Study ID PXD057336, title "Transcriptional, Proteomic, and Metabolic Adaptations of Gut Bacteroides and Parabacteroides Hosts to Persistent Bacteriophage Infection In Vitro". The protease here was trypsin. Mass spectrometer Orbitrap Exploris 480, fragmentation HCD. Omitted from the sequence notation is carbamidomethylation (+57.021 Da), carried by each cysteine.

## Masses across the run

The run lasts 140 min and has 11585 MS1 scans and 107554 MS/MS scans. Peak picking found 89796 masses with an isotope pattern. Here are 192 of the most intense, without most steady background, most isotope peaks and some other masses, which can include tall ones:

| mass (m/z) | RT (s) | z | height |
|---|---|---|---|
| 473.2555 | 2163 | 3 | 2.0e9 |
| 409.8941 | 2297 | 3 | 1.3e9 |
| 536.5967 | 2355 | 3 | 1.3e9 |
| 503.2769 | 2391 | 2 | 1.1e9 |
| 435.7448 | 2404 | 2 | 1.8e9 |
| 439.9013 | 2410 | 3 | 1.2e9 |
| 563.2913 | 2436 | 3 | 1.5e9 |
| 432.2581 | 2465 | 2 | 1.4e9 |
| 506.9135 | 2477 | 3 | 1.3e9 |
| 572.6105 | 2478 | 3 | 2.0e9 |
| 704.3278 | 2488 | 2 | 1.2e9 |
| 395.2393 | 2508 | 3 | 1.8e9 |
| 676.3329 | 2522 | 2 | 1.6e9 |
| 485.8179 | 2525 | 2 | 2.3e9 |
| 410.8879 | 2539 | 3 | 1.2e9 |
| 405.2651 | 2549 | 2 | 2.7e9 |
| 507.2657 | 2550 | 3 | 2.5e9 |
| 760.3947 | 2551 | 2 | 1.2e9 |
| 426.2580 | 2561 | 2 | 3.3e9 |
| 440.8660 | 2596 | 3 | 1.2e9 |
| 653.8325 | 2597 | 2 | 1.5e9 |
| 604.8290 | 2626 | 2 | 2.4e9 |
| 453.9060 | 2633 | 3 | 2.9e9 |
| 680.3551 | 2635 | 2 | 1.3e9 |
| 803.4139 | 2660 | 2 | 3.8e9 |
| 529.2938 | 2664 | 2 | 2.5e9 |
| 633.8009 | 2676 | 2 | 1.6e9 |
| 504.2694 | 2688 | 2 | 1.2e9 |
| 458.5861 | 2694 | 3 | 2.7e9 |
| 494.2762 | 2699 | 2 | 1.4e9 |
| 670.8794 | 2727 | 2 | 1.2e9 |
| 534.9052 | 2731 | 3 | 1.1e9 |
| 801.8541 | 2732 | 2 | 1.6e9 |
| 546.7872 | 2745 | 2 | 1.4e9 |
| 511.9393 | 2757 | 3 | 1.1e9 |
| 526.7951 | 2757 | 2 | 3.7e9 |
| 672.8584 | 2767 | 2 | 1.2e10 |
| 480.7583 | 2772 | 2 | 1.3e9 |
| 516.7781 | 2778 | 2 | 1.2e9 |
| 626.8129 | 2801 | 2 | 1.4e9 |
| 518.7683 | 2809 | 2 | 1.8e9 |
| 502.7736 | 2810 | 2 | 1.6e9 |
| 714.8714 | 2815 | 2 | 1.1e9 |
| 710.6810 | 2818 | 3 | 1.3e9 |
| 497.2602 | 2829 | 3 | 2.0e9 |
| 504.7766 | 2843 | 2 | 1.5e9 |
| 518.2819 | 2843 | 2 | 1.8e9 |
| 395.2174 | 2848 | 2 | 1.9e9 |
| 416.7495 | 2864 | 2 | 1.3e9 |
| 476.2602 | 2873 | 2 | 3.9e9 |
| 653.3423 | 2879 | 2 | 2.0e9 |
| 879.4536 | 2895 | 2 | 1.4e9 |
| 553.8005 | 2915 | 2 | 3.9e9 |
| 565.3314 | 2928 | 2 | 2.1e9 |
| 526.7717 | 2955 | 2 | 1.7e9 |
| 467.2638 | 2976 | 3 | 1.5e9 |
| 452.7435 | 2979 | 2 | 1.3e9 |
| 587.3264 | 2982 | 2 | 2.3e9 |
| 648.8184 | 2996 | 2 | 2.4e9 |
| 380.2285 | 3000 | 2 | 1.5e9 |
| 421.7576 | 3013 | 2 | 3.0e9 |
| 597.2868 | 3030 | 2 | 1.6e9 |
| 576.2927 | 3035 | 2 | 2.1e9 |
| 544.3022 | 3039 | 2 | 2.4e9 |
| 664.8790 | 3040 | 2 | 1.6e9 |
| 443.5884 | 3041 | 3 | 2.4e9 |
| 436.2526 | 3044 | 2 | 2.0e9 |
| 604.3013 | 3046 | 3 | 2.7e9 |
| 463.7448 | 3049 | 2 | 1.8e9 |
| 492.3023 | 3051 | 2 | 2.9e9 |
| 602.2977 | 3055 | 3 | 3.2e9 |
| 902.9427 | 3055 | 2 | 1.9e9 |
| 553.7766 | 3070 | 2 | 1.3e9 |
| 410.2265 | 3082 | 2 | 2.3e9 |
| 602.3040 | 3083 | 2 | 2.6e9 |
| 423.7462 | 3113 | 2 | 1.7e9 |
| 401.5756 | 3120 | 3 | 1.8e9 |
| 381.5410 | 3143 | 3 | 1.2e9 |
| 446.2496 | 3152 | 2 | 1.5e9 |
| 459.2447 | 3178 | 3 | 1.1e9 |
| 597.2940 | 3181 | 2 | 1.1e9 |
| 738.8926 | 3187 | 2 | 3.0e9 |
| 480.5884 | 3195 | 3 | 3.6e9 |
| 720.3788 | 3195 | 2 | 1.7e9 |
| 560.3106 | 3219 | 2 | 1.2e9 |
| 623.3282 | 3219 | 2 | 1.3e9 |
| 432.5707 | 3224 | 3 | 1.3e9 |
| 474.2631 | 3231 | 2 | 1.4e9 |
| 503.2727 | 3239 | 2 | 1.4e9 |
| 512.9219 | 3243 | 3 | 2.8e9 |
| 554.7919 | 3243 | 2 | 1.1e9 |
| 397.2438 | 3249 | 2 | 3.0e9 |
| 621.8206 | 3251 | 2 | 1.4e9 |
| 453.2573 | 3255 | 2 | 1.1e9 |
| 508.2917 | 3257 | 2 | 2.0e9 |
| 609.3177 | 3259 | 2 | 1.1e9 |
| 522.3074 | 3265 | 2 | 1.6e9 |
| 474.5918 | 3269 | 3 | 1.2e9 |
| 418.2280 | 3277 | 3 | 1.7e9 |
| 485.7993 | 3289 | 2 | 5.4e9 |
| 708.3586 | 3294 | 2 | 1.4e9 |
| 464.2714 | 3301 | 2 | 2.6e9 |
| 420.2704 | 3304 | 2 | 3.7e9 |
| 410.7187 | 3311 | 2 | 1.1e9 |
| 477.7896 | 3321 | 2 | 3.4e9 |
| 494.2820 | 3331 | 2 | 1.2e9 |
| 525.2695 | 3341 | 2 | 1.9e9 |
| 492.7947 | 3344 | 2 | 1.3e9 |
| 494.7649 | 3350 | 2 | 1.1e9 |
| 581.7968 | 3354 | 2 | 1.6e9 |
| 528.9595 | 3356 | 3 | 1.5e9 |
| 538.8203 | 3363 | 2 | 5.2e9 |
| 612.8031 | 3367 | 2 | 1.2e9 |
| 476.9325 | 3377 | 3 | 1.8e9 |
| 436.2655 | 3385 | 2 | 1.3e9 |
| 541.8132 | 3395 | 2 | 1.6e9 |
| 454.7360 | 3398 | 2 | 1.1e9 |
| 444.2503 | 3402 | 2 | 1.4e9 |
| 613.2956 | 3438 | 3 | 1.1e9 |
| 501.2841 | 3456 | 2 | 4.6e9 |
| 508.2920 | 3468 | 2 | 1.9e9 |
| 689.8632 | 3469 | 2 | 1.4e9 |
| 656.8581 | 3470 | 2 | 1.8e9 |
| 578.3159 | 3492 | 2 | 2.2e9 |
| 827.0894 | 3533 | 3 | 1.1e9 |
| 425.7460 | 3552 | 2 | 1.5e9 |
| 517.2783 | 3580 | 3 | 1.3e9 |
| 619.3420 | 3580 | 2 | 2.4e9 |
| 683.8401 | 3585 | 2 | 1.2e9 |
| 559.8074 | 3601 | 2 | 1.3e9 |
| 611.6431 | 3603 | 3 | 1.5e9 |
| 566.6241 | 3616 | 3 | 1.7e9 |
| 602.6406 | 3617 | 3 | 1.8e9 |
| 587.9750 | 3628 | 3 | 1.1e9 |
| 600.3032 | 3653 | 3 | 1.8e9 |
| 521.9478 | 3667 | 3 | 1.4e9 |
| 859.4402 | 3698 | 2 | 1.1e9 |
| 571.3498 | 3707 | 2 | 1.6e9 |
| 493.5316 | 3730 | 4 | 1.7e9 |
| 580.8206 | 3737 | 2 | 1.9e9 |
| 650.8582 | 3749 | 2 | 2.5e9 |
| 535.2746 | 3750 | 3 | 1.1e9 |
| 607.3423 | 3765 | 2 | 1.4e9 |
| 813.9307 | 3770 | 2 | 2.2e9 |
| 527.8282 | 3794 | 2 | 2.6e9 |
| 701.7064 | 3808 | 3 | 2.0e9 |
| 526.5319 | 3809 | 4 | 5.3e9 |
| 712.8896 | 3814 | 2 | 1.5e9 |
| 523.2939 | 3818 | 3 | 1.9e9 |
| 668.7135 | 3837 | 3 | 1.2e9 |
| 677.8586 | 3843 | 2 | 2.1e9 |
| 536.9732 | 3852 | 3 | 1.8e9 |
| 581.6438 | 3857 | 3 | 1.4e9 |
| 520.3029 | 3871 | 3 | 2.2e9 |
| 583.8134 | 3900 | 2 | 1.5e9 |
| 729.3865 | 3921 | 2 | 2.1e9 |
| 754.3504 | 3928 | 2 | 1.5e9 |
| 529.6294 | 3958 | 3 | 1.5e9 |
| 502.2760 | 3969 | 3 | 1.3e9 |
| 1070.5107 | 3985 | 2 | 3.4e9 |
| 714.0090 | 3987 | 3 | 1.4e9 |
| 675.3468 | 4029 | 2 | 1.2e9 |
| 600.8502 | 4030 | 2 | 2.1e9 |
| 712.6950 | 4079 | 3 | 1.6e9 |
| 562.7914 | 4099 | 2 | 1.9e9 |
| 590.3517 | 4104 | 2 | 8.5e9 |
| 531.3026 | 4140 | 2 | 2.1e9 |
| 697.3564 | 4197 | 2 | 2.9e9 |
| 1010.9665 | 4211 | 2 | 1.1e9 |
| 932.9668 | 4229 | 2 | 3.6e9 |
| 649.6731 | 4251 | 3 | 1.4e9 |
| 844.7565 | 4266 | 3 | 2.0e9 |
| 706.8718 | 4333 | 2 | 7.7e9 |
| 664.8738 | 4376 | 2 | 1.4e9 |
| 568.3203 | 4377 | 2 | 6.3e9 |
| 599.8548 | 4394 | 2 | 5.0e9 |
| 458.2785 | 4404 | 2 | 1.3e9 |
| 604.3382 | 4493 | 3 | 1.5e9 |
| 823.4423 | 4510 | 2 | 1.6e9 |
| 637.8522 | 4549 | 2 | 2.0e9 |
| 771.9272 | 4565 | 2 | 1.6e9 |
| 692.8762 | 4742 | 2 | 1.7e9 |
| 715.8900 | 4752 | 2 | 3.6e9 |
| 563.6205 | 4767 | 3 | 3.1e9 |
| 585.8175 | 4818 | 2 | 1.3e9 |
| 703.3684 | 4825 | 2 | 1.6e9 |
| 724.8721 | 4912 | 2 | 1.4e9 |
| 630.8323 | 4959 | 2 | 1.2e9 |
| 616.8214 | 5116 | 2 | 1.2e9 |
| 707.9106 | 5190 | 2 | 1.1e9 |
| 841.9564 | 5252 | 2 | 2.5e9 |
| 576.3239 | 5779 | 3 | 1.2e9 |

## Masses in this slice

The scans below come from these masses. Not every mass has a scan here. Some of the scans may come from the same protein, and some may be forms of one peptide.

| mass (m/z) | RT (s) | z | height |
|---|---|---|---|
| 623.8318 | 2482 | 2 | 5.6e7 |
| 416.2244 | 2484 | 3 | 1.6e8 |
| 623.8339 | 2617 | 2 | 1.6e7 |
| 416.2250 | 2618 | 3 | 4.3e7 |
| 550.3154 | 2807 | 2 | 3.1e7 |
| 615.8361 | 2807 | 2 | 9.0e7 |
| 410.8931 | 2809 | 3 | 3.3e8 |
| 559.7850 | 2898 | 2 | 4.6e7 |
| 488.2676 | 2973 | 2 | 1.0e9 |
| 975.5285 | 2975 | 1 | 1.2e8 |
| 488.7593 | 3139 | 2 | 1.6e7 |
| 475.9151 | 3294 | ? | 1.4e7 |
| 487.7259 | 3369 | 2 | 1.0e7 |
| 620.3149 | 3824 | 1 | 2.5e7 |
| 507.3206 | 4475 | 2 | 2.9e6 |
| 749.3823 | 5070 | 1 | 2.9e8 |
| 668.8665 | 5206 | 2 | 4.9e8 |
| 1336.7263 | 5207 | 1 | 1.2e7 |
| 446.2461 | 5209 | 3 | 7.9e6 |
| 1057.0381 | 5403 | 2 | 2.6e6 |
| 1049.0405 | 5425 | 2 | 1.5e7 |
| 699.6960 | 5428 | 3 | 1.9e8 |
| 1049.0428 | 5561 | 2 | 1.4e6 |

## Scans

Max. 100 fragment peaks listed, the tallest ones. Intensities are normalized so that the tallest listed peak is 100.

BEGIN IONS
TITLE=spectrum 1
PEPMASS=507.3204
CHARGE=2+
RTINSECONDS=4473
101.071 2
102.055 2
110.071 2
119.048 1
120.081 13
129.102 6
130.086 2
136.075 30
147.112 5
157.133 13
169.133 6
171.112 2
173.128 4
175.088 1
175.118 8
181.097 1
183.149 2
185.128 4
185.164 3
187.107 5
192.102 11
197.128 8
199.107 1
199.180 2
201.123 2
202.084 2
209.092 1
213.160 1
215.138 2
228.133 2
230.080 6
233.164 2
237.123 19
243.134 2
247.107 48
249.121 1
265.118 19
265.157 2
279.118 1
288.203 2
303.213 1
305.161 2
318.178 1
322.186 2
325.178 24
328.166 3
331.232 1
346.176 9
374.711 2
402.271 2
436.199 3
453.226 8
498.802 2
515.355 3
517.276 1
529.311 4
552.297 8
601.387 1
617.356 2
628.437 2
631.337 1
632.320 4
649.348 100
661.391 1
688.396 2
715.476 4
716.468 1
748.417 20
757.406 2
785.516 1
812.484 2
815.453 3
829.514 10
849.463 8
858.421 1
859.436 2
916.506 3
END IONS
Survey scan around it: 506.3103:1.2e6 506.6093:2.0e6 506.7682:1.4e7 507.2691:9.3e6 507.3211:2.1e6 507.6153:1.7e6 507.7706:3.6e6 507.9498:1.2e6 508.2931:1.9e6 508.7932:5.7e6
Peptide: ALNSIIAAIK, probability 0.45; alternatively ALNSILAAIK, probability 0.45
Peaks accounted for, assuming the first: 129.102 [y1-H2O], 130.086 [y1-NH3], 147.112 [y1], 157.133 [a2], 185.128 [b2], 331.232 [y3], 402.271 [y4], 498.802 [prec-NH3^2+], 515.355 [y5], 628.437 [y6], 715.476 [y7], 812.484 [y8-NH3], 829.514 [y8]

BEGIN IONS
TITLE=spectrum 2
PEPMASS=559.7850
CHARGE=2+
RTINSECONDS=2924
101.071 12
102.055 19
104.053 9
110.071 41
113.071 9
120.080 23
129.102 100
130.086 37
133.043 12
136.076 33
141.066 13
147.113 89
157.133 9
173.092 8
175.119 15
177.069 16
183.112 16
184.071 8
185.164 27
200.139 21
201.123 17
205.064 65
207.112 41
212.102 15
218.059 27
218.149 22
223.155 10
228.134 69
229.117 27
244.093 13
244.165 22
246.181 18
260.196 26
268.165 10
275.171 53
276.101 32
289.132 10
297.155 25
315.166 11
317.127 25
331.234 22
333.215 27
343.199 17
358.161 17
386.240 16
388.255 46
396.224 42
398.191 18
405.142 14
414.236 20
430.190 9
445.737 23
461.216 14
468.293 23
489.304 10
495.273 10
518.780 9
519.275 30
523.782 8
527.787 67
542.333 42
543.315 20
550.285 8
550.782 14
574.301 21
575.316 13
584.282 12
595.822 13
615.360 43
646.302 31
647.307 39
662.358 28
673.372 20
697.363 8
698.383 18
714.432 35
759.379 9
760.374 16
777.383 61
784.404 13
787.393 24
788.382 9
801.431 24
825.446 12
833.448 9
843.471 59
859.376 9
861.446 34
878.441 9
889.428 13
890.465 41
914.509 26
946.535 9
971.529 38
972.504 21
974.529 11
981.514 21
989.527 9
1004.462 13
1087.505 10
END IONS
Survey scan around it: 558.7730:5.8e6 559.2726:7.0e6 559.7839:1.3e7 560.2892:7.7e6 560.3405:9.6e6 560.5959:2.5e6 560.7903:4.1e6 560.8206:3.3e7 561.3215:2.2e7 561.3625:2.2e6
Peptide: M(+15.99)GAEVFHALK, probability 0.99
Peaks accounted for: 102.055 [immonium E], 104.053 [immonium M], 110.071 [immonium H], 120.080 [immonium F], 129.102 [y1-H2O], 130.086 [y1-NH3], 141.066 [b2-CH4SO], 147.113 [y1], 177.069 [a2], 205.064 [b2], 212.102 [b3-CH4SO], 260.196 [y2], 276.101 [b3], 331.234 [y3], 405.142 [b4], 430.190 [b8^2+], 468.293 [y4], 527.787 [prec-CH4SO^2+], 550.782 [prec-H2O^2+], 615.360 [y5], 714.432 [y6], 843.471 [y7], 859.376 [b8], 914.509 [y8], 971.529 [y9]

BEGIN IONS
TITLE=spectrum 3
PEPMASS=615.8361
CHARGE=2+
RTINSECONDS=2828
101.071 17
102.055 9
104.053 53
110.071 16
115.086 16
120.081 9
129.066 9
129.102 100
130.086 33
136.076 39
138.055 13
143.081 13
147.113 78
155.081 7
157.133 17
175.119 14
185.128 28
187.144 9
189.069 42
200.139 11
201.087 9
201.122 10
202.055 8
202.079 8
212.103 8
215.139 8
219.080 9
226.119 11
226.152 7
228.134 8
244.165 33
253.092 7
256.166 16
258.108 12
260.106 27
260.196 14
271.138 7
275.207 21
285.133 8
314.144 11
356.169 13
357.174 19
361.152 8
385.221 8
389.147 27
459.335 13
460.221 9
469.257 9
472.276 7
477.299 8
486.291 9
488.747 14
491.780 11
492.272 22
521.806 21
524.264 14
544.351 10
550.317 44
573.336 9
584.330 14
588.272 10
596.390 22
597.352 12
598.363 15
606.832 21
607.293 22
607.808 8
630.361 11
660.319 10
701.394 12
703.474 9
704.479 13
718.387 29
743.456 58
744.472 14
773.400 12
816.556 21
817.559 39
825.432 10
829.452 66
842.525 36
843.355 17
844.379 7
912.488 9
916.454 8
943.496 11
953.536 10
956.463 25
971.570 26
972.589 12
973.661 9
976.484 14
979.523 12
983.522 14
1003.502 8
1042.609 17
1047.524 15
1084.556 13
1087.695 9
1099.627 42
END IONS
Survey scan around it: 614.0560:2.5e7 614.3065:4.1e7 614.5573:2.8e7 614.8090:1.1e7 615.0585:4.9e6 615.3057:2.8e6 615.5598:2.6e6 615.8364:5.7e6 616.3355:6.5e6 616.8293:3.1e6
Peptide: MGAEVFHALKK, probability 0.99
Peaks accounted for: 102.055 [immonium E], 104.053 [immonium M], 110.071 [immonium H], 120.081 [immonium F], 129.102 [y1-H2O], 130.086 [y1-NH3], 147.113 [y1], 189.069 [b2], 258.108 [GAE internal], 260.106 [b3], 275.207 [y2], 356.169 [FHA internal], 357.174 [GAEV internal], 361.152 [a4], 389.147 [b4], 459.335 [y4], 469.257 [FHAL internal], 486.291 [y8^2+], 521.806 [y9^2+], 550.317 [y10^2+], 596.390 [y5], 606.832 [prec-H2O^2+], 743.456 [y6], 842.525 [y7], 956.463 [b9], 971.570 [y8], 1042.609 [y9], 1084.556 [b10], 1099.627 [y10]
Probable co-eluting peptide: AIRDVYPQKISEAEPK (3+, m/z 615.33): 185.128 [b2], 244.165 [y2], 660.319 [y6], 718.387 [b6], 773.400 [y7], 943.496 [b8]

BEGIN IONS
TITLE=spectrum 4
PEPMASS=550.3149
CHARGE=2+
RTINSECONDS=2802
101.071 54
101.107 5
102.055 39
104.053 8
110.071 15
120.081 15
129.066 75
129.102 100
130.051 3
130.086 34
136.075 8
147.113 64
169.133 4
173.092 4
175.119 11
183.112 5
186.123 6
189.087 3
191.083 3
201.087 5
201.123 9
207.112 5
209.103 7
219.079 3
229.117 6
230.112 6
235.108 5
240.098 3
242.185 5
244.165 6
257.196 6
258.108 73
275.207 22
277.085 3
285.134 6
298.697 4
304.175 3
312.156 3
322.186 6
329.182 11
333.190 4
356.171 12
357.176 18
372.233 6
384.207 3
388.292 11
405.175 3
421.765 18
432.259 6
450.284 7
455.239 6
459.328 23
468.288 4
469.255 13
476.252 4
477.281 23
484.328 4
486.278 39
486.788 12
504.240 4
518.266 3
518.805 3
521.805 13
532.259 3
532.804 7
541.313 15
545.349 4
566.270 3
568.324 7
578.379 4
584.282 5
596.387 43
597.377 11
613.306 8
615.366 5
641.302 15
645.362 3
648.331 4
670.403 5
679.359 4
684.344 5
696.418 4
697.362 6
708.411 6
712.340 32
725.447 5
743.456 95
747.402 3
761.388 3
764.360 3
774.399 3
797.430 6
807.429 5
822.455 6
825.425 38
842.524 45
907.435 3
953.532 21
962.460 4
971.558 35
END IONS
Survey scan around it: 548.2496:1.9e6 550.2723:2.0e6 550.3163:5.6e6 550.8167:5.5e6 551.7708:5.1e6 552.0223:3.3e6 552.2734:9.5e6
Against scan 3, this peptide measures about 131.04 Da lighter. The two peak together, so the shorter may have broken off the longer in the ion source. The peaks in common include scan 3's y1, y2, y4, y5, y6, y7, y8 and y9^2+. Shifted by that mass: scan 3's b3 to 129.066 (b2 here), b4 to 258.108 (b3 here), b9 to 825.425 (b8 here).
Peptide: GAEVFHALKK, probability 0.99
Peaks accounted for: 101.071 [a2], 101.107 [immonium K], 102.055 [immonium E], 110.071 [immonium H], 120.081 [immonium F], 129.066 [b2], 129.102 [y1-H2O], 130.086 [y1-NH3], 147.113 [y1], 173.092 [AE-CO internal], 201.087 [AE internal], 201.123 [EV-CO internal], 209.103 [HA internal], 229.117 [EV internal], 230.112 [a3], 240.098 [b3-H2O], 242.185 [LK internal], 257.196 [y2-H2O], 258.108 [b3], 275.207 [y2], 285.134 [FH internal], 298.697 [y5^2+], 322.186 [HAL internal], 329.182 [a4], 356.171 [FHA internal], 357.176 [b4], 372.233 [y6^2+], 388.292 [y3], 421.765 [y7^2+], 450.284 [HALK internal], 455.239 [VFHA internal], 459.328 [y4], 469.255 [FHAL internal], 476.252 [a5], 477.281 [y8-H2O^2+], 504.240 [b5], 521.805 [y9^2+], 541.313 [prec-H2O^2+], 596.387 [y5], 613.306 [a6], 641.302 [b6], 684.344 [a7], 712.340 [b7], 743.456 [y6], 797.430 [a8], 825.425 [b8], 842.524 [y7], 971.558 [y8]

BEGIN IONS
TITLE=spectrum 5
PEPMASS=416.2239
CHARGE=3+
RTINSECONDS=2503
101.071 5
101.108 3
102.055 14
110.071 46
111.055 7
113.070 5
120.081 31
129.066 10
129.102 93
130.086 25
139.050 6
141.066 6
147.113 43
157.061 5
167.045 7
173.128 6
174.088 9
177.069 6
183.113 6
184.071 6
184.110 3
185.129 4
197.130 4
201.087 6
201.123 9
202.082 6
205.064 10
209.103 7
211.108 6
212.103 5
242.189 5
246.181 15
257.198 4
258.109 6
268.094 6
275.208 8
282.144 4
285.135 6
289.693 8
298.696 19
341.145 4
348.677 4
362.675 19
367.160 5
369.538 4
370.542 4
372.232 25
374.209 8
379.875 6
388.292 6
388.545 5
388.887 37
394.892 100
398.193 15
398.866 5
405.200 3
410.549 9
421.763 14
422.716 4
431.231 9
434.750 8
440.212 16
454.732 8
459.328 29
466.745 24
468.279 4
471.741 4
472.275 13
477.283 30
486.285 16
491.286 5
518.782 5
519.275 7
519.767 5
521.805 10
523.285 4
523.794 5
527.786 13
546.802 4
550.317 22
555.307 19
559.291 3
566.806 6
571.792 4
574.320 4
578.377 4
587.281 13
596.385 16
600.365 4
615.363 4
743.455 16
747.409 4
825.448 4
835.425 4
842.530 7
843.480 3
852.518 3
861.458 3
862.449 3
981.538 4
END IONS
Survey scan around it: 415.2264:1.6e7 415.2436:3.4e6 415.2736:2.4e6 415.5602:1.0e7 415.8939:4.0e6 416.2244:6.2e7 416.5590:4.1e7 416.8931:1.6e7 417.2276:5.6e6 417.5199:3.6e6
Compared with scan 3, this peptide measures about 15.99 Da heavier. Recurring here: scan 3's y2, y4, y5, y6, y7, y8^2+, y9^2+ and y10^2+. Shifted by that mass: scan 3's b2 to 205.064.
Peptide: M(+15.99)GAEVFHALKK, probability 0.99
Peaks accounted for: 101.108 [immonium K], 102.055 [immonium E], 110.071 [immonium H], 120.081 [immonium F], 129.102 [y1-H2O], 130.086 [y1-NH3], 141.066 [b2-CH4SO], 147.113 [y1], 177.069 [a2], 205.064 [b2], 212.103 [b3-CH4SO], 257.198 [y2-H2O], 258.109 [GAE internal], 275.208 [y2], 298.696 [y5^2+], 341.145 [b4-CH4SO], 372.232 [y6^2+], 388.292 [y3], 394.892 [prec-CH4SO^3+], 410.549 [prec-NH3^3+], 421.763 [y7^2+], 440.212 [b5-CH4SO], 459.328 [y4], 477.283 [y8-H2O^2+], 486.285 [y8^2+], 521.805 [y9^2+], 550.317 [y10^2+], 587.281 [b6-CH4SO], 596.385 [y5], 743.455 [y6], 842.530 [y7]

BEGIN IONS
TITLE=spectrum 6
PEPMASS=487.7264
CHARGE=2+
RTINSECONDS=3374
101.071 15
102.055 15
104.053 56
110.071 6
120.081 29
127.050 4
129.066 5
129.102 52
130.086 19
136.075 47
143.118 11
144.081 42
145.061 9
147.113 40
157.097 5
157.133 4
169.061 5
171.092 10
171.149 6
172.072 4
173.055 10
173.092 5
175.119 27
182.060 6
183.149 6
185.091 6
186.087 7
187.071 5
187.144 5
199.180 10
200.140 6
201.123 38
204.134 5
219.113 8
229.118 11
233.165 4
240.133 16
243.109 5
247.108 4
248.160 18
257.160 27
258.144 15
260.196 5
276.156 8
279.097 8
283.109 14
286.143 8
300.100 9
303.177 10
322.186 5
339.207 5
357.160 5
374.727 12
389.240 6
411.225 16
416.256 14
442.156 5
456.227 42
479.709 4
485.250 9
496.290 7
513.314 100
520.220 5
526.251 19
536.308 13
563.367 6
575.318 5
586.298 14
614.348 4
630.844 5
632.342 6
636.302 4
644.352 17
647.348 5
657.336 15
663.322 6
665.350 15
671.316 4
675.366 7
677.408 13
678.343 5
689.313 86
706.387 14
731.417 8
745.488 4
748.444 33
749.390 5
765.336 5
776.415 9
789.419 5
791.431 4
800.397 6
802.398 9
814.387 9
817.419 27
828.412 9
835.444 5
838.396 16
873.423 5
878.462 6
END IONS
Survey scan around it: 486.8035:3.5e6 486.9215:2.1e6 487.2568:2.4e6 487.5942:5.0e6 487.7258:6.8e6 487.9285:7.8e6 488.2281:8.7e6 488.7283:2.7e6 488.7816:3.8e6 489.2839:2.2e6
Peptide: DGIYDYTK, probability 0.99
Peaks accounted for: 129.102 [y1-H2O], 130.086 [y1-NH3], 136.075 [immonium Y], 145.061 [a2], 147.113 [y1], 173.055 [b2], 248.160 [y2], 258.144 [a3], 286.143 [b3], 411.225 [y3], 526.251 [y4], 689.313 [y5], 802.398 [y6]
Probable co-eluting peptide: KIGFEGGQMPLQR (3+, m/z 487.59): 175.119 [y1], 303.177 [y2], 513.314 [y4], 575.318 [b5], 632.342 [b6], 644.352 [y5], 817.419 [b8]

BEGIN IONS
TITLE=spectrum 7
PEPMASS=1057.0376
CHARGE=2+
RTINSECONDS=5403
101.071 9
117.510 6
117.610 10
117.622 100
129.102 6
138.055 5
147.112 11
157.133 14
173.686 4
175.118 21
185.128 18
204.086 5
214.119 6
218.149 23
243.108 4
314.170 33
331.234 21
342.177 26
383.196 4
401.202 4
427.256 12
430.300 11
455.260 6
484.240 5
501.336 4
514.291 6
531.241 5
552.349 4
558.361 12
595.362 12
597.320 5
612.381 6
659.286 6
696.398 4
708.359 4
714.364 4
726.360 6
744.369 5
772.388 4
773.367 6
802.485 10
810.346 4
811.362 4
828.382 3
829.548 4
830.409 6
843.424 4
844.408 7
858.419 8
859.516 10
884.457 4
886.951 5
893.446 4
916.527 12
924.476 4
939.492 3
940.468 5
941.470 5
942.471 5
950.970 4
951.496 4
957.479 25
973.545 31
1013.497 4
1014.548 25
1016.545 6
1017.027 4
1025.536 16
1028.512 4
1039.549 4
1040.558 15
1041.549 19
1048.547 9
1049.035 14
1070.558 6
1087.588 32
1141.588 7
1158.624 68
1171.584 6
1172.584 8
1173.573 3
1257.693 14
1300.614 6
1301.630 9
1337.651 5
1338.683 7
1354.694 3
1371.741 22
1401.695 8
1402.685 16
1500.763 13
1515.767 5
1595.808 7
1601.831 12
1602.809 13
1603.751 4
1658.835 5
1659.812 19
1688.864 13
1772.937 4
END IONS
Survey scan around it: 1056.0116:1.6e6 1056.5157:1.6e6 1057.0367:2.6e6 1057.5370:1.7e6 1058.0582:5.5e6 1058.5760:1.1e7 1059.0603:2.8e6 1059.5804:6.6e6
Peptide: VNQIGSLTETLNAIEM(+15.99)AHR, probability 0.90
Peaks accounted for: 101.071 [immonium Q], 175.118 [y1], 214.119 [b2], 342.177 [b3], 455.260 [b4], 659.286 [y5], 772.388 [y6], 843.424 [y7], 924.476 [b9-H2O], 941.470 [y17-H2O^2+], 942.471 [b9], 1025.536 [b10-H2O], 1048.547 [prec-NH3^2+], 1070.558 [y9], 1171.584 [y10], 1172.584 [y10 13C], 1300.614 [y11], 1401.695 [y12], 1658.835 [y15]

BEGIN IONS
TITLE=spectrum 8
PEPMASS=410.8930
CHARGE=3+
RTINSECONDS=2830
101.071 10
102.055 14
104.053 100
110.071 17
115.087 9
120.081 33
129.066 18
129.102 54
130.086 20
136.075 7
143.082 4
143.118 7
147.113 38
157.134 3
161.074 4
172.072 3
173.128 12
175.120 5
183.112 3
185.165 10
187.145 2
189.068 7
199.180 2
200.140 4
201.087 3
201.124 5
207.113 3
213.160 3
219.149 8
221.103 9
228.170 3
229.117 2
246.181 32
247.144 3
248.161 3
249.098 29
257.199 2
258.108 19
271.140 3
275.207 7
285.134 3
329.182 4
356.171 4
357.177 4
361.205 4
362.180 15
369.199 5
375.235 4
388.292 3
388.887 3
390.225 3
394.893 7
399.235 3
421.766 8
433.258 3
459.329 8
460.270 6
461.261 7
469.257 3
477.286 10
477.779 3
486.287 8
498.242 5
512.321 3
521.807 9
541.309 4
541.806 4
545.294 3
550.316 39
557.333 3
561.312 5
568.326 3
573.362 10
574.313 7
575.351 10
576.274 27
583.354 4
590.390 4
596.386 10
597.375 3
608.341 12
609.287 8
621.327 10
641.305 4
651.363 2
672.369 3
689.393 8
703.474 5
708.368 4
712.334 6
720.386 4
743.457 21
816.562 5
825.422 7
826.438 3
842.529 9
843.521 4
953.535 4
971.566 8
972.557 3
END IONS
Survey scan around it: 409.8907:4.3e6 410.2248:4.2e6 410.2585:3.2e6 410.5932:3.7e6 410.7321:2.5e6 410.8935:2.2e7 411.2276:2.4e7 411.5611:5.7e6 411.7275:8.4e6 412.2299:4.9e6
The same neutral mass as scan 3, in a different charge state and at about the same time. The peaks in common include scan 3's y4, y5, y6, y7, y8, y8^2+, y9^2+ and y10^2+.
Peptide: MGAEVFHALKK, probability 0.99
Peaks accounted for: 101.071 [GA-CO internal], 102.055 [immonium E], 104.053 [immonium M], 110.071 [immonium H], 120.081 [immonium F], 129.066 [GA internal], 129.102 [y1-H2O], 130.086 [y1-NH3], 147.113 [y1], 161.074 [a2], 189.068 [b2], 201.087 [AE internal], 201.124 [EV-CO internal], 219.149 [VF-CO internal], 229.117 [EV internal], 247.144 [VF internal], 257.199 [y2-H2O], 258.108 [GAE internal], 275.207 [y2], 285.134 [FH internal], 356.171 [FHA internal], 357.177 [GAEV internal], 388.292 [y3], 421.766 [y7^2+], 459.329 [y4], 469.257 [FHAL internal], 477.286 [y8-H2O^2+], 486.287 [y8^2+], 521.807 [y9^2+], 541.309 [y10-H2O^2+], 541.806 [y10-NH3^2+], 550.316 [y10^2+], 596.386 [y5], 743.457 [y6], 842.529 [y7], 971.566 [y8]
Probable co-eluting peptide: RLELAFEGHR (3+, m/z 409.89): 175.120 [y1], 369.199 [y3], 399.235 [b3], 498.242 [y4], 512.321 [b4], 583.354 [b5]

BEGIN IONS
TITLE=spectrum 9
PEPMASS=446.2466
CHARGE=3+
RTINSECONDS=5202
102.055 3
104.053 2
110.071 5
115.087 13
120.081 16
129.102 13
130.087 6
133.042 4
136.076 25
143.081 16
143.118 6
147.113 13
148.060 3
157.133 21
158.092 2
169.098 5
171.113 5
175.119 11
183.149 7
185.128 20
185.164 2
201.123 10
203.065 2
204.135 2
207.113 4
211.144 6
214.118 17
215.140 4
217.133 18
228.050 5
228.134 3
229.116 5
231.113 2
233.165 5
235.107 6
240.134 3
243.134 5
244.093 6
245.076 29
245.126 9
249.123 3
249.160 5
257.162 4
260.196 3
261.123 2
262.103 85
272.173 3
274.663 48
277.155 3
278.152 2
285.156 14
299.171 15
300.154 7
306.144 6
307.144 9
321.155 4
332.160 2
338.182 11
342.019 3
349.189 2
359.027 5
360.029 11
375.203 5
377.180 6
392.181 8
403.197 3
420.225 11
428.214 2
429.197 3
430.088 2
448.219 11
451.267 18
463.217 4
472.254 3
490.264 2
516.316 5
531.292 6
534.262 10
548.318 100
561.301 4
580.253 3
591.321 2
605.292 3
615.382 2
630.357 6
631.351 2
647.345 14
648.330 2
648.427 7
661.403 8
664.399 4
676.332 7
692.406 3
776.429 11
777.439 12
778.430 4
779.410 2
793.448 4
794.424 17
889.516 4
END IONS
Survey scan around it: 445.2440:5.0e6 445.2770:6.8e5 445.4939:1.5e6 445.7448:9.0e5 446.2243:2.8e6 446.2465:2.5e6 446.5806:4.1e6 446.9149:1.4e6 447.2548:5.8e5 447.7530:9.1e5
Peptide: AAAAYLDIPLYR, probability 0.99
Peaks accounted for: 115.087 [a2], 136.076 [immonium Y], 143.081 [b2], 158.092 [y1-NH3], 175.119 [y1], 214.118 [b3], 257.162 [a4], 274.663 [y4^2+], 285.156 [b4], 306.144 [AAY internal], 321.155 [y2-NH3], 338.182 [y2], 377.180 [AAAY internal], 392.181 [YLD internal], 420.225 [a5], 448.219 [b5], 451.267 [y3], 463.217 [AYLD internal], 531.292 [y4-NH3], 548.318 [y4], 561.301 [b6], 648.330 [a7], 661.403 [y5], 676.332 [b7], 776.429 [y6], 889.516 [y7]

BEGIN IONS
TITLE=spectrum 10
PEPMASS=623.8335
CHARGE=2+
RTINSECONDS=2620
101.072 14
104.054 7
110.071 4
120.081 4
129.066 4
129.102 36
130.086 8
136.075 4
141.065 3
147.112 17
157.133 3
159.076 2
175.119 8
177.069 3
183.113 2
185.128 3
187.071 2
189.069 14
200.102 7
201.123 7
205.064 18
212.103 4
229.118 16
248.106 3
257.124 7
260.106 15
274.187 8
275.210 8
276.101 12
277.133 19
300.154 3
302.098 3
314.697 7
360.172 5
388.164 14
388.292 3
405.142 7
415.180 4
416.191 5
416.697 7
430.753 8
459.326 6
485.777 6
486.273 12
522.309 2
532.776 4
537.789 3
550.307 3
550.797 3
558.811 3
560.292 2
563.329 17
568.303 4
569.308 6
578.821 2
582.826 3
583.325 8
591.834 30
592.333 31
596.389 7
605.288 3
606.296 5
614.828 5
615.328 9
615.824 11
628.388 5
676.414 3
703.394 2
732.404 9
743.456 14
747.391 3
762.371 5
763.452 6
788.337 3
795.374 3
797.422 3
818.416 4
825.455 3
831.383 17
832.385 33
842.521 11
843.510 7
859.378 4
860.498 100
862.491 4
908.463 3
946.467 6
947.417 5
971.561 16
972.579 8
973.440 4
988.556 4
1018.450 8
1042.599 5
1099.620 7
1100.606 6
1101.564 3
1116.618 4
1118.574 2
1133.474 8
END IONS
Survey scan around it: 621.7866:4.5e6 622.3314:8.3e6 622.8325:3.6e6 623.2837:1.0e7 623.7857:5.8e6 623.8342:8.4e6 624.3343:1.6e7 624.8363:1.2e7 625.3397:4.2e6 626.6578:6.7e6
Same neutral mass as scan 5, at another charge, but 2 min later. Shared peaks include that scan's y1, y2, y3, y4, y5, y6, y7 and y10^2+.
Peptide: M(+15.99)GAEVFHALKK, probability 0.99
Peaks accounted for: 104.054 [immonium M], 110.071 [immonium H], 120.081 [immonium F], 129.102 [y1-H2O], 130.086 [y1-NH3], 141.065 [b2-CH4SO], 147.112 [y1], 177.069 [a2], 205.064 [b2], 212.103 [b3-CH4SO], 248.106 [a3], 275.210 [y2], 276.101 [b3], 388.292 [y3], 405.142 [b4], 459.326 [y4], 550.307 [y10^2+], 591.834 [prec-CH4SO^2+], 592.333 [prec-CH4SO^2+ 13C], 596.389 [y5], 614.828 [prec-H2O^2+], 615.328 [prec-NH3^2+], 615.824 [prec-NH3^2+ 13C], 743.456 [y6], 788.337 [b7], 795.374 [b8-CH4SO], 842.521 [y7], 859.378 [b8], 908.463 [b9-CH4SO], 971.561 [y8], 1042.599 [y9], 1099.620 [y10]
Probable co-eluting peptide: IDADPESEDVR (2+, m/z 623.28): 175.119 [y1], 229.118 [b2], 274.187 [y2], 300.154 [b3], 415.180 [b4], 605.288 [y5], 831.383 [y7]

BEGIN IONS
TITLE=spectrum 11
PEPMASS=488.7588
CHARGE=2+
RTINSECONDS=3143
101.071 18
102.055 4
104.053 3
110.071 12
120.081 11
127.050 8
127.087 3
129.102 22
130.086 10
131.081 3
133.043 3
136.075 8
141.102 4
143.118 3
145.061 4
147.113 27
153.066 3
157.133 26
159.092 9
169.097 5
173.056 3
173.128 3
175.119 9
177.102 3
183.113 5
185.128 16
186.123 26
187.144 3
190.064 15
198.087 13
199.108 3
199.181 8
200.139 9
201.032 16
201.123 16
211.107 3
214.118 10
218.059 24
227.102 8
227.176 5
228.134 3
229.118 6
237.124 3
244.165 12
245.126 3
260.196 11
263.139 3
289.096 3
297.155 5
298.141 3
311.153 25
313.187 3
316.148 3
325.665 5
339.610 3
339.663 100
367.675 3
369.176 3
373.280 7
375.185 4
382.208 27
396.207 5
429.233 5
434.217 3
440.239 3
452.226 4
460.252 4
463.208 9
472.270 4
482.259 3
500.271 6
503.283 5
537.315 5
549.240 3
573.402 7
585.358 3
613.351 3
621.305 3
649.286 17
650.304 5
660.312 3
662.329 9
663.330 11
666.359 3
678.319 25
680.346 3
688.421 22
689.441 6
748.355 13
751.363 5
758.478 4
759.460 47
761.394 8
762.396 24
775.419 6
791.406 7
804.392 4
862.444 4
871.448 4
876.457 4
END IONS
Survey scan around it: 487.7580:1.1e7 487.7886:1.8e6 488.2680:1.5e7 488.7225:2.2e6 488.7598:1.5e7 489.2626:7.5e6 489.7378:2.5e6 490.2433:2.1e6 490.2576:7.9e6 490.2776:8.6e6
Peptide: GCAN(+0.98)SILIK, probability 0.99
Peaks accounted for: 129.102 [y1-H2O], 130.086 [y1-NH3], 133.043 [immonium C(cam)], 147.113 [y1], 190.064 [a2], 218.059 [b2], 260.196 [y2], 289.096 [b3], 373.280 [y3], 460.252 [y8^2+], 573.402 [y5], 688.421 [y6], 759.460 [y7]

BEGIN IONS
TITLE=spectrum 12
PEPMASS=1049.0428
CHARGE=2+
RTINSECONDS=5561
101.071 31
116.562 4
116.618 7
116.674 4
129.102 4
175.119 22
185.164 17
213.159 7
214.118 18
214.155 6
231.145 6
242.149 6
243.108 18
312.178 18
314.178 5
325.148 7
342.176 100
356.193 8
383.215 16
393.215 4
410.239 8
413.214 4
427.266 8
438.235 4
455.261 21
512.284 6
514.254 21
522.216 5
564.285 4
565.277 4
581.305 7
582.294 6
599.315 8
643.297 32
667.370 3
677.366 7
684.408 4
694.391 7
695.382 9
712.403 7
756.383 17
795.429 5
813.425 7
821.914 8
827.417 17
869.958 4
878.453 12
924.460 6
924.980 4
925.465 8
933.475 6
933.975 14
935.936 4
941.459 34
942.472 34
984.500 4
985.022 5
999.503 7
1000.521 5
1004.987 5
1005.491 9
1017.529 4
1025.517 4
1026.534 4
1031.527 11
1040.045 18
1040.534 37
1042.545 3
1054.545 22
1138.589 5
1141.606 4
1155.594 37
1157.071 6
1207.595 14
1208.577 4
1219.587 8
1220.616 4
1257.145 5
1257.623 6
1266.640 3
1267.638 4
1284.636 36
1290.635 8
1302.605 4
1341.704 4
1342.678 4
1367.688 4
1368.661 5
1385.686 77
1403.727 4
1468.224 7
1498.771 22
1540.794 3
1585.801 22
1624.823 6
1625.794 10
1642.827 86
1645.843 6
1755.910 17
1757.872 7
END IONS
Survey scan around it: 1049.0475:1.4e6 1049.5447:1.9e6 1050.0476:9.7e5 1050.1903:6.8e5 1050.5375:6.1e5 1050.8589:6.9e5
Against scan 7, this peptide measures about 15.99 Da lighter. The peaks in common include scan 7's b2, b3, b4 and y1. Shifted by that mass: that scan's y5 to 643.297, y6 to 756.383, y7 to 827.417, y9 to 1054.545, y10 to 1155.594.
Peptide: VNQIGSLTETLNAIEMAHR, probability 0.99
Peaks accounted for: 101.071 [immonium Q], 175.119 [y1], 214.118 [b2], 214.155 [QI-CO internal], 242.149 [QI internal], 243.108 [NQ internal], 312.178 [y2], 314.178 [a3], 325.148 [b3-NH3], 342.176 [b3], 356.193 [NQI internal], 383.215 [y3], 413.214 [NQIG internal], 427.266 [a4], 438.235 [b4-NH3], 455.261 [b4], 512.284 [b5], 514.254 [y4], 581.305 [b6-H2O], 582.294 [b6-NH3], 599.315 [b6], 643.297 [y5], 684.408 [a7], 694.391 [b7-H2O], 712.403 [b7], 756.383 [y6], 795.429 [b8-H2O], 821.914 [y15^2+], 827.417 [y7], 878.453 [y16^2+], 925.465 [b9-NH3], 933.475 [y17-H2O^2+], 933.975 [y17-NH3^2+], 941.459 [y8], 999.503 [y18^2+], 1025.517 [b10-H2O], 1040.045 [prec-H2O^2+], 1040.534 [prec-NH3^2+], 1054.545 [y9], 1155.594 [y10], 1284.636 [y11], 1341.704 [b13], 1368.661 [y12-NH3], 1385.686 [y12], 1498.771 [y13], 1585.801 [y14], 1624.823 [y15-H2O], 1625.794 [y15-NH3], 1642.827 [y15], 1755.910 [y16]

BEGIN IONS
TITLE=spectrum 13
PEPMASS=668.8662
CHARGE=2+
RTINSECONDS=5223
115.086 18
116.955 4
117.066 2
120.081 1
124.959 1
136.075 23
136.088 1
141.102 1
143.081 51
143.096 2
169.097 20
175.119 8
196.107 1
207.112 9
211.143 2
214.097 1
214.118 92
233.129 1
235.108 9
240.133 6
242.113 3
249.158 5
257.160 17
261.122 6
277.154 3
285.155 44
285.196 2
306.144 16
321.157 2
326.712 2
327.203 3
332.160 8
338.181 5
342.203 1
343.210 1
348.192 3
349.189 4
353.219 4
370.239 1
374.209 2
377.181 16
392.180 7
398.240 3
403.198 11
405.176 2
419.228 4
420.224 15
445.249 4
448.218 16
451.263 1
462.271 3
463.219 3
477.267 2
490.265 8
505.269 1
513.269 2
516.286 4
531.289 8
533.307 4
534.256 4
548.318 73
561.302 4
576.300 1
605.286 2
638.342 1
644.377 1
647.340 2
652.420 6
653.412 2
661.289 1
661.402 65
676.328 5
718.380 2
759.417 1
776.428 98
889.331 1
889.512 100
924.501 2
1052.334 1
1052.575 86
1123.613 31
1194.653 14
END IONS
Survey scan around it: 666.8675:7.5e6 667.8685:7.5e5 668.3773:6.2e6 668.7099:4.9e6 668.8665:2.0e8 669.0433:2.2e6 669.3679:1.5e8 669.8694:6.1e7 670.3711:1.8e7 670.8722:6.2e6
The same neutral mass as scan 9, in a different charge state and at about the same time. Shared peaks include that scan's b7, y1, y2, y3, y4, y5, y6 and y7.
Peptide: AAAAYLDIPLYR, probability 0.99
Peaks accounted for: 115.086 [a2], 136.075 [immonium Y], 143.081 [b2], 175.119 [y1], 196.107 [b3-H2O], 207.112 [AY-CO internal], 211.143 [IP internal], 214.118 [b3], 235.108 [AY internal], 249.158 [YL-CO internal], 257.160 [a4], 277.154 [YL internal], 285.155 [b4], 306.144 [AAY internal], 321.157 [y2-NH3], 338.181 [y2], 342.203 [LDI internal], 348.192 [AYL internal], 374.209 [PLY internal], 377.181 [AAAY internal], 392.180 [YLD internal], 419.228 [AAYL internal], 420.224 [a5], 448.218 [b5], 451.263 [y3], 463.219 [AYLD internal], 531.289 [y4-NH3], 533.307 [a6], 548.318 [y4], 561.302 [b6], 644.377 [y5-NH3], 661.402 [y5], 676.328 [b7], 776.428 [y6], 889.512 [y7], 1052.575 [y8], 1123.613 [y9], 1194.653 [y10]

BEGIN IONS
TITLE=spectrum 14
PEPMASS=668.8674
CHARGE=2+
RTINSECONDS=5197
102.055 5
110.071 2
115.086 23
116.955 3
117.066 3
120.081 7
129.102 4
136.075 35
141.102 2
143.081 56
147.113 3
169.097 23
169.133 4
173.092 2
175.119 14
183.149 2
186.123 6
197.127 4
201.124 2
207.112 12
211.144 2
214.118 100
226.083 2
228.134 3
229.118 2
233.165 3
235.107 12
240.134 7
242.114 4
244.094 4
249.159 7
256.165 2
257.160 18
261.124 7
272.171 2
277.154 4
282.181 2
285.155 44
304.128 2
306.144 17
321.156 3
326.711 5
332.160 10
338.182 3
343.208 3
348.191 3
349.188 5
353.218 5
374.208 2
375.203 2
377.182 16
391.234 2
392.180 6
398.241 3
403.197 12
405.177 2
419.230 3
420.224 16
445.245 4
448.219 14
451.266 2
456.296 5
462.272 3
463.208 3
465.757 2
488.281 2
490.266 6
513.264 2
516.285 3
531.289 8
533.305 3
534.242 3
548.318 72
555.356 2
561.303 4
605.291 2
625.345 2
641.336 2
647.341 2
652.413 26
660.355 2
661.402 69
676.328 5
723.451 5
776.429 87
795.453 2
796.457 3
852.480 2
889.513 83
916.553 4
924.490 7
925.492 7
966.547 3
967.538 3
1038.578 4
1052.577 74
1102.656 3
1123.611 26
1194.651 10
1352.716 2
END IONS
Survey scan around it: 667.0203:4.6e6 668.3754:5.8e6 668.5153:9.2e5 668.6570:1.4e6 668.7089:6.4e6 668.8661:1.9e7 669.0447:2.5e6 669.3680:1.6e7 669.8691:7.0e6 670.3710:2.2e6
Same neutral mass as scan 9, in a different charge state and at about the same time. The peaks in common include scan 9's b7, y1, y2, y3, y4, y5, y6 and y7.
Peptide: AAAAYLDIPLYR, probability 0.99
Peaks accounted for: 115.086 [a2], 136.075 [immonium Y], 143.081 [b2], 175.119 [y1], 183.149 [IP-CO internal], 186.123 [a3], 201.124 [LD-CO internal], 207.112 [AY-CO internal], 211.144 [IP internal], 214.118 [b3], 229.118 [LD internal], 235.107 [AY internal], 249.159 [YL-CO internal], 257.160 [a4], 277.154 [YL internal], 285.155 [b4], 306.144 [AAY internal], 321.156 [y2-NH3], 338.182 [y2], 348.191 [AYL internal], 374.208 [PLY internal], 377.182 [AAAY internal], 392.180 [YLD internal], 419.230 [AAYL internal], 420.224 [a5], 448.219 [b5], 451.266 [y3], 531.289 [y4-NH3], 533.305 [a6], 548.318 [y4], 561.303 [b6], 660.355 [prec-NH3^2+], 661.402 [y5], 676.328 [b7], 776.429 [y6], 889.513 [y7], 1052.577 [y8], 1123.611 [y9], 1194.651 [y10]
Probable co-eluting peptide: FIGHGIGLEINEAPVLAPR (3+, m/z 668.38): 272.171 [y2], 343.208 [y3], 456.296 [y4], 625.345 [b6], 652.413 [y6], 723.451 [y7], 795.453 [b8], 924.490 [b9]

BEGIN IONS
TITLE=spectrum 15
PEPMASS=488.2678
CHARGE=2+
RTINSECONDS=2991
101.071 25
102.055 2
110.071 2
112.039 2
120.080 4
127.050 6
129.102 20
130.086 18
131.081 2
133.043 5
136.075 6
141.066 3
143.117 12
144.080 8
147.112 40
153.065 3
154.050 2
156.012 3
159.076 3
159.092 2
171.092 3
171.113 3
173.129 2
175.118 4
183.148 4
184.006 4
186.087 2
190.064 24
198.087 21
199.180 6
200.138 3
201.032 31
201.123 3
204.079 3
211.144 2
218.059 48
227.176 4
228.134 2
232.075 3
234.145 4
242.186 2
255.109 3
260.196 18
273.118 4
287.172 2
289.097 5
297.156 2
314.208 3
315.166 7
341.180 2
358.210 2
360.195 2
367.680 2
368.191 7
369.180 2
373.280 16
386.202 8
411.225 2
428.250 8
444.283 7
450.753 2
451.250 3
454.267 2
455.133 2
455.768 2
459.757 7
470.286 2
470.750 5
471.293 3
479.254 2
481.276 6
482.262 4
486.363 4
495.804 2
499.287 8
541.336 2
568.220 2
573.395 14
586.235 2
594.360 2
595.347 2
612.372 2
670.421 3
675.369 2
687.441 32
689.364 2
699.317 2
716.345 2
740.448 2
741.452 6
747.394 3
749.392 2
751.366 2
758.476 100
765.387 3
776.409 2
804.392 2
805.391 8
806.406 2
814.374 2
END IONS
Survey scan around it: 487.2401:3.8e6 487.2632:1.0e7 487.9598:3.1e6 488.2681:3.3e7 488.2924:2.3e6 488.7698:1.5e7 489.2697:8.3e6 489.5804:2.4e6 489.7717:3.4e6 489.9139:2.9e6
Against scan 11, this peptide measures about 0.98 Da lighter. Recurring here: scan 11's b2, b3, y1, y2, y3 and y5. Moved by the same mass, divided by the ion's charge: scan 11's y6 to 687.441, y7 to 758.476, y8^2+ to 459.757.
Peptide: GCANSILIK, probability 0.99
Peaks accounted for: 129.102 [y1-H2O], 130.086 [y1-NH3], 133.043 [immonium C(cam)], 147.112 [y1], 173.129 [SI-CO internal], 186.087 [AN internal], 190.064 [a2], 199.180 [IL-CO internal], 201.123 [SI internal], 204.079 [CA-CO internal], 218.059 [b2], 227.176 [IL internal], 232.075 [CA internal], 242.186 [y2-H2O], 255.109 [ANS-H2O internal], 260.196 [y2], 273.118 [ANS internal], 289.097 [b3], 297.156 [NSI-H2O internal], 314.208 [SIL internal], 315.166 [NSI internal], 373.280 [y3], 386.202 [ANSI internal], 428.250 [NSIL internal], 450.753 [y8-H2O^2+], 459.757 [y8^2+], 486.363 [y4], 573.395 [y5], 687.441 [y6], 699.317 [b7-NH3], 741.452 [y7-NH3], 758.476 [y7]

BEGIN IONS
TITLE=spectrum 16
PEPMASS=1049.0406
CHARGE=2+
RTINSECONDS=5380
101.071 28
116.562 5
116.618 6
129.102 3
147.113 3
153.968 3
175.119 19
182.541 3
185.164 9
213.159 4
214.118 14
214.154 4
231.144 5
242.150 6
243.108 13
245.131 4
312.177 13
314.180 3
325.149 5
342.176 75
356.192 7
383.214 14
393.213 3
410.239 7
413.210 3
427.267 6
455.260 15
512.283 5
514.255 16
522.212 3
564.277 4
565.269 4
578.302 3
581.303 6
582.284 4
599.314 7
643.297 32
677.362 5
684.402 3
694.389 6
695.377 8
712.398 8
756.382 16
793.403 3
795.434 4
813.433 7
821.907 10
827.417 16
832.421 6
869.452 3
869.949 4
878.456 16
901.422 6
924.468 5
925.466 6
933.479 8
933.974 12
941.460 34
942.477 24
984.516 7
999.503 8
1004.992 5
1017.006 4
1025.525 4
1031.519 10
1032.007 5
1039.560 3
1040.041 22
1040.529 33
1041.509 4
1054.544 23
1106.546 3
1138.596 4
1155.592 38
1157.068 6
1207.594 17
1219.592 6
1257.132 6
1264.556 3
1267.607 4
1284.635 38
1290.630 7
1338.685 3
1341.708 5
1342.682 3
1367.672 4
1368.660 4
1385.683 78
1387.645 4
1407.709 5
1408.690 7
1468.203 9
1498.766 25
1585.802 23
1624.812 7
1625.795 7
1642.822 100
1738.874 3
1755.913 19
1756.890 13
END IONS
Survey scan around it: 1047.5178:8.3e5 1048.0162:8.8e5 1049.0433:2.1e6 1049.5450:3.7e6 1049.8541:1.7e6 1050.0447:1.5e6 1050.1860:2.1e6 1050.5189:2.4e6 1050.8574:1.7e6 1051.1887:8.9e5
Same precursor as scan 12, but 3 min earlier. Recurring here: that scan's y12, y13, y14, y15, y15^2+, y16, y16^2+ and y18^2+.
Peptide: VNQIGSLTETLNAIEMAHR, probability 0.99
Peaks accounted for: 101.071 [immonium Q], 175.119 [y1], 214.118 [b2], 214.154 [QI-CO internal], 242.150 [QI internal], 243.108 [NQ internal], 312.177 [y2], 314.180 [a3], 325.149 [b3-NH3], 342.176 [b3], 356.192 [NQI internal], 383.214 [y3], 427.267 [a4], 455.260 [b4], 512.283 [b5], 514.255 [y4], 578.302 [y10^2+], 581.303 [b6-H2O], 582.284 [b6-NH3], 599.314 [b6], 643.297 [y5], 684.402 [a7], 694.389 [b7-H2O], 695.377 [b7-NH3], 712.398 [b7], 756.382 [y6], 793.403 [y14^2+], 795.434 [b8-H2O], 821.907 [y15^2+], 827.417 [y7], 869.452 [y16-H2O^2+], 869.949 [y16-NH3^2+], 878.456 [y16^2+], 924.468 [b9-H2O], 925.466 [b9-NH3], 933.479 [y17-H2O^2+], 933.974 [y17-NH3^2+], 941.460 [y8], 999.503 [y18^2+], 1025.525 [b10-H2O], 1040.041 [prec-H2O^2+], 1040.529 [prec-NH3^2+], 1054.544 [y9], 1155.592 [y10], 1267.607 [y11-NH3], 1284.635 [y11], 1341.708 [b13], 1367.672 [y12-H2O], 1368.660 [y12-NH3], 1385.683 [y12], 1498.766 [y13], 1585.802 [y14], 1624.812 [y15-H2O], 1625.795 [y15-NH3], 1642.822 [y15], 1738.874 [y16-NH3], 1755.913 [y16]

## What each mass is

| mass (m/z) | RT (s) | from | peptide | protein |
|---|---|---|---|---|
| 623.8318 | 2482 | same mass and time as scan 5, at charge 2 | M(+15.99)GAEVFHALKK | eno |
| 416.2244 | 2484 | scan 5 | M(+15.99)GAEVFHALKK | eno |
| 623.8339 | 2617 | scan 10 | M(+15.99)GAEVFHALKK | eno |
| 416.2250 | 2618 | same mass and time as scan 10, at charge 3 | M(+15.99)GAEVFHALKK | eno |
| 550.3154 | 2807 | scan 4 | GAEVFHALKK | eno |
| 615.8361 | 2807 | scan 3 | MGAEVFHALKK | eno |
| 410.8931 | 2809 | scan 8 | MGAEVFHALKK | eno |
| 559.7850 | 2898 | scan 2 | M(+15.99)GAEVFHALK | eno |
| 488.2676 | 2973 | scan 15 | GCANSILIK | eno |
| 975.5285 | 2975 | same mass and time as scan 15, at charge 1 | GCANSILIK | eno |
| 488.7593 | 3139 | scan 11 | GCAN(+0.98)SILIK | eno |
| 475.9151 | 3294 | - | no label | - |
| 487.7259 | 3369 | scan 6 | DGIYDYTK | eno |
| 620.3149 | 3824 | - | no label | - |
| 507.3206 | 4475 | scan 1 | ALNSIIAAIK (I or L uncertain) | eno |
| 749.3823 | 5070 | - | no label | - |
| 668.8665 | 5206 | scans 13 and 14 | AAAAYLDIPLYR | eno |
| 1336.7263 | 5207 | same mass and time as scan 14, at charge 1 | AAAAYLDIPLYR | eno |
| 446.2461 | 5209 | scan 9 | AAAAYLDIPLYR | eno |
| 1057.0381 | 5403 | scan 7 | VNQIGSLTETLNAIEM(+15.99)AHR | eno |
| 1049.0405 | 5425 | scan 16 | VNQIGSLTETLNAIEMAHR | eno |
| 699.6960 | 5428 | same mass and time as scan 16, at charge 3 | VNQIGSLTETLNAIEMAHR | eno |
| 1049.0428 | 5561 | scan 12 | VNQIGSLTETLNAIEMAHR | eno |

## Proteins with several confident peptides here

- Scans 1, 2, 3, 4, 5, 6, 7, 8, 9, 10, 11, 12, 13, 14, 15 and 16: 8 peptides of Enolase (eno, A0A139LVL8, Bacteroides intestinalis). These scans cover residues 120-131, 180-190, 217-226, 250-257 and 332-359 of its 426 residues.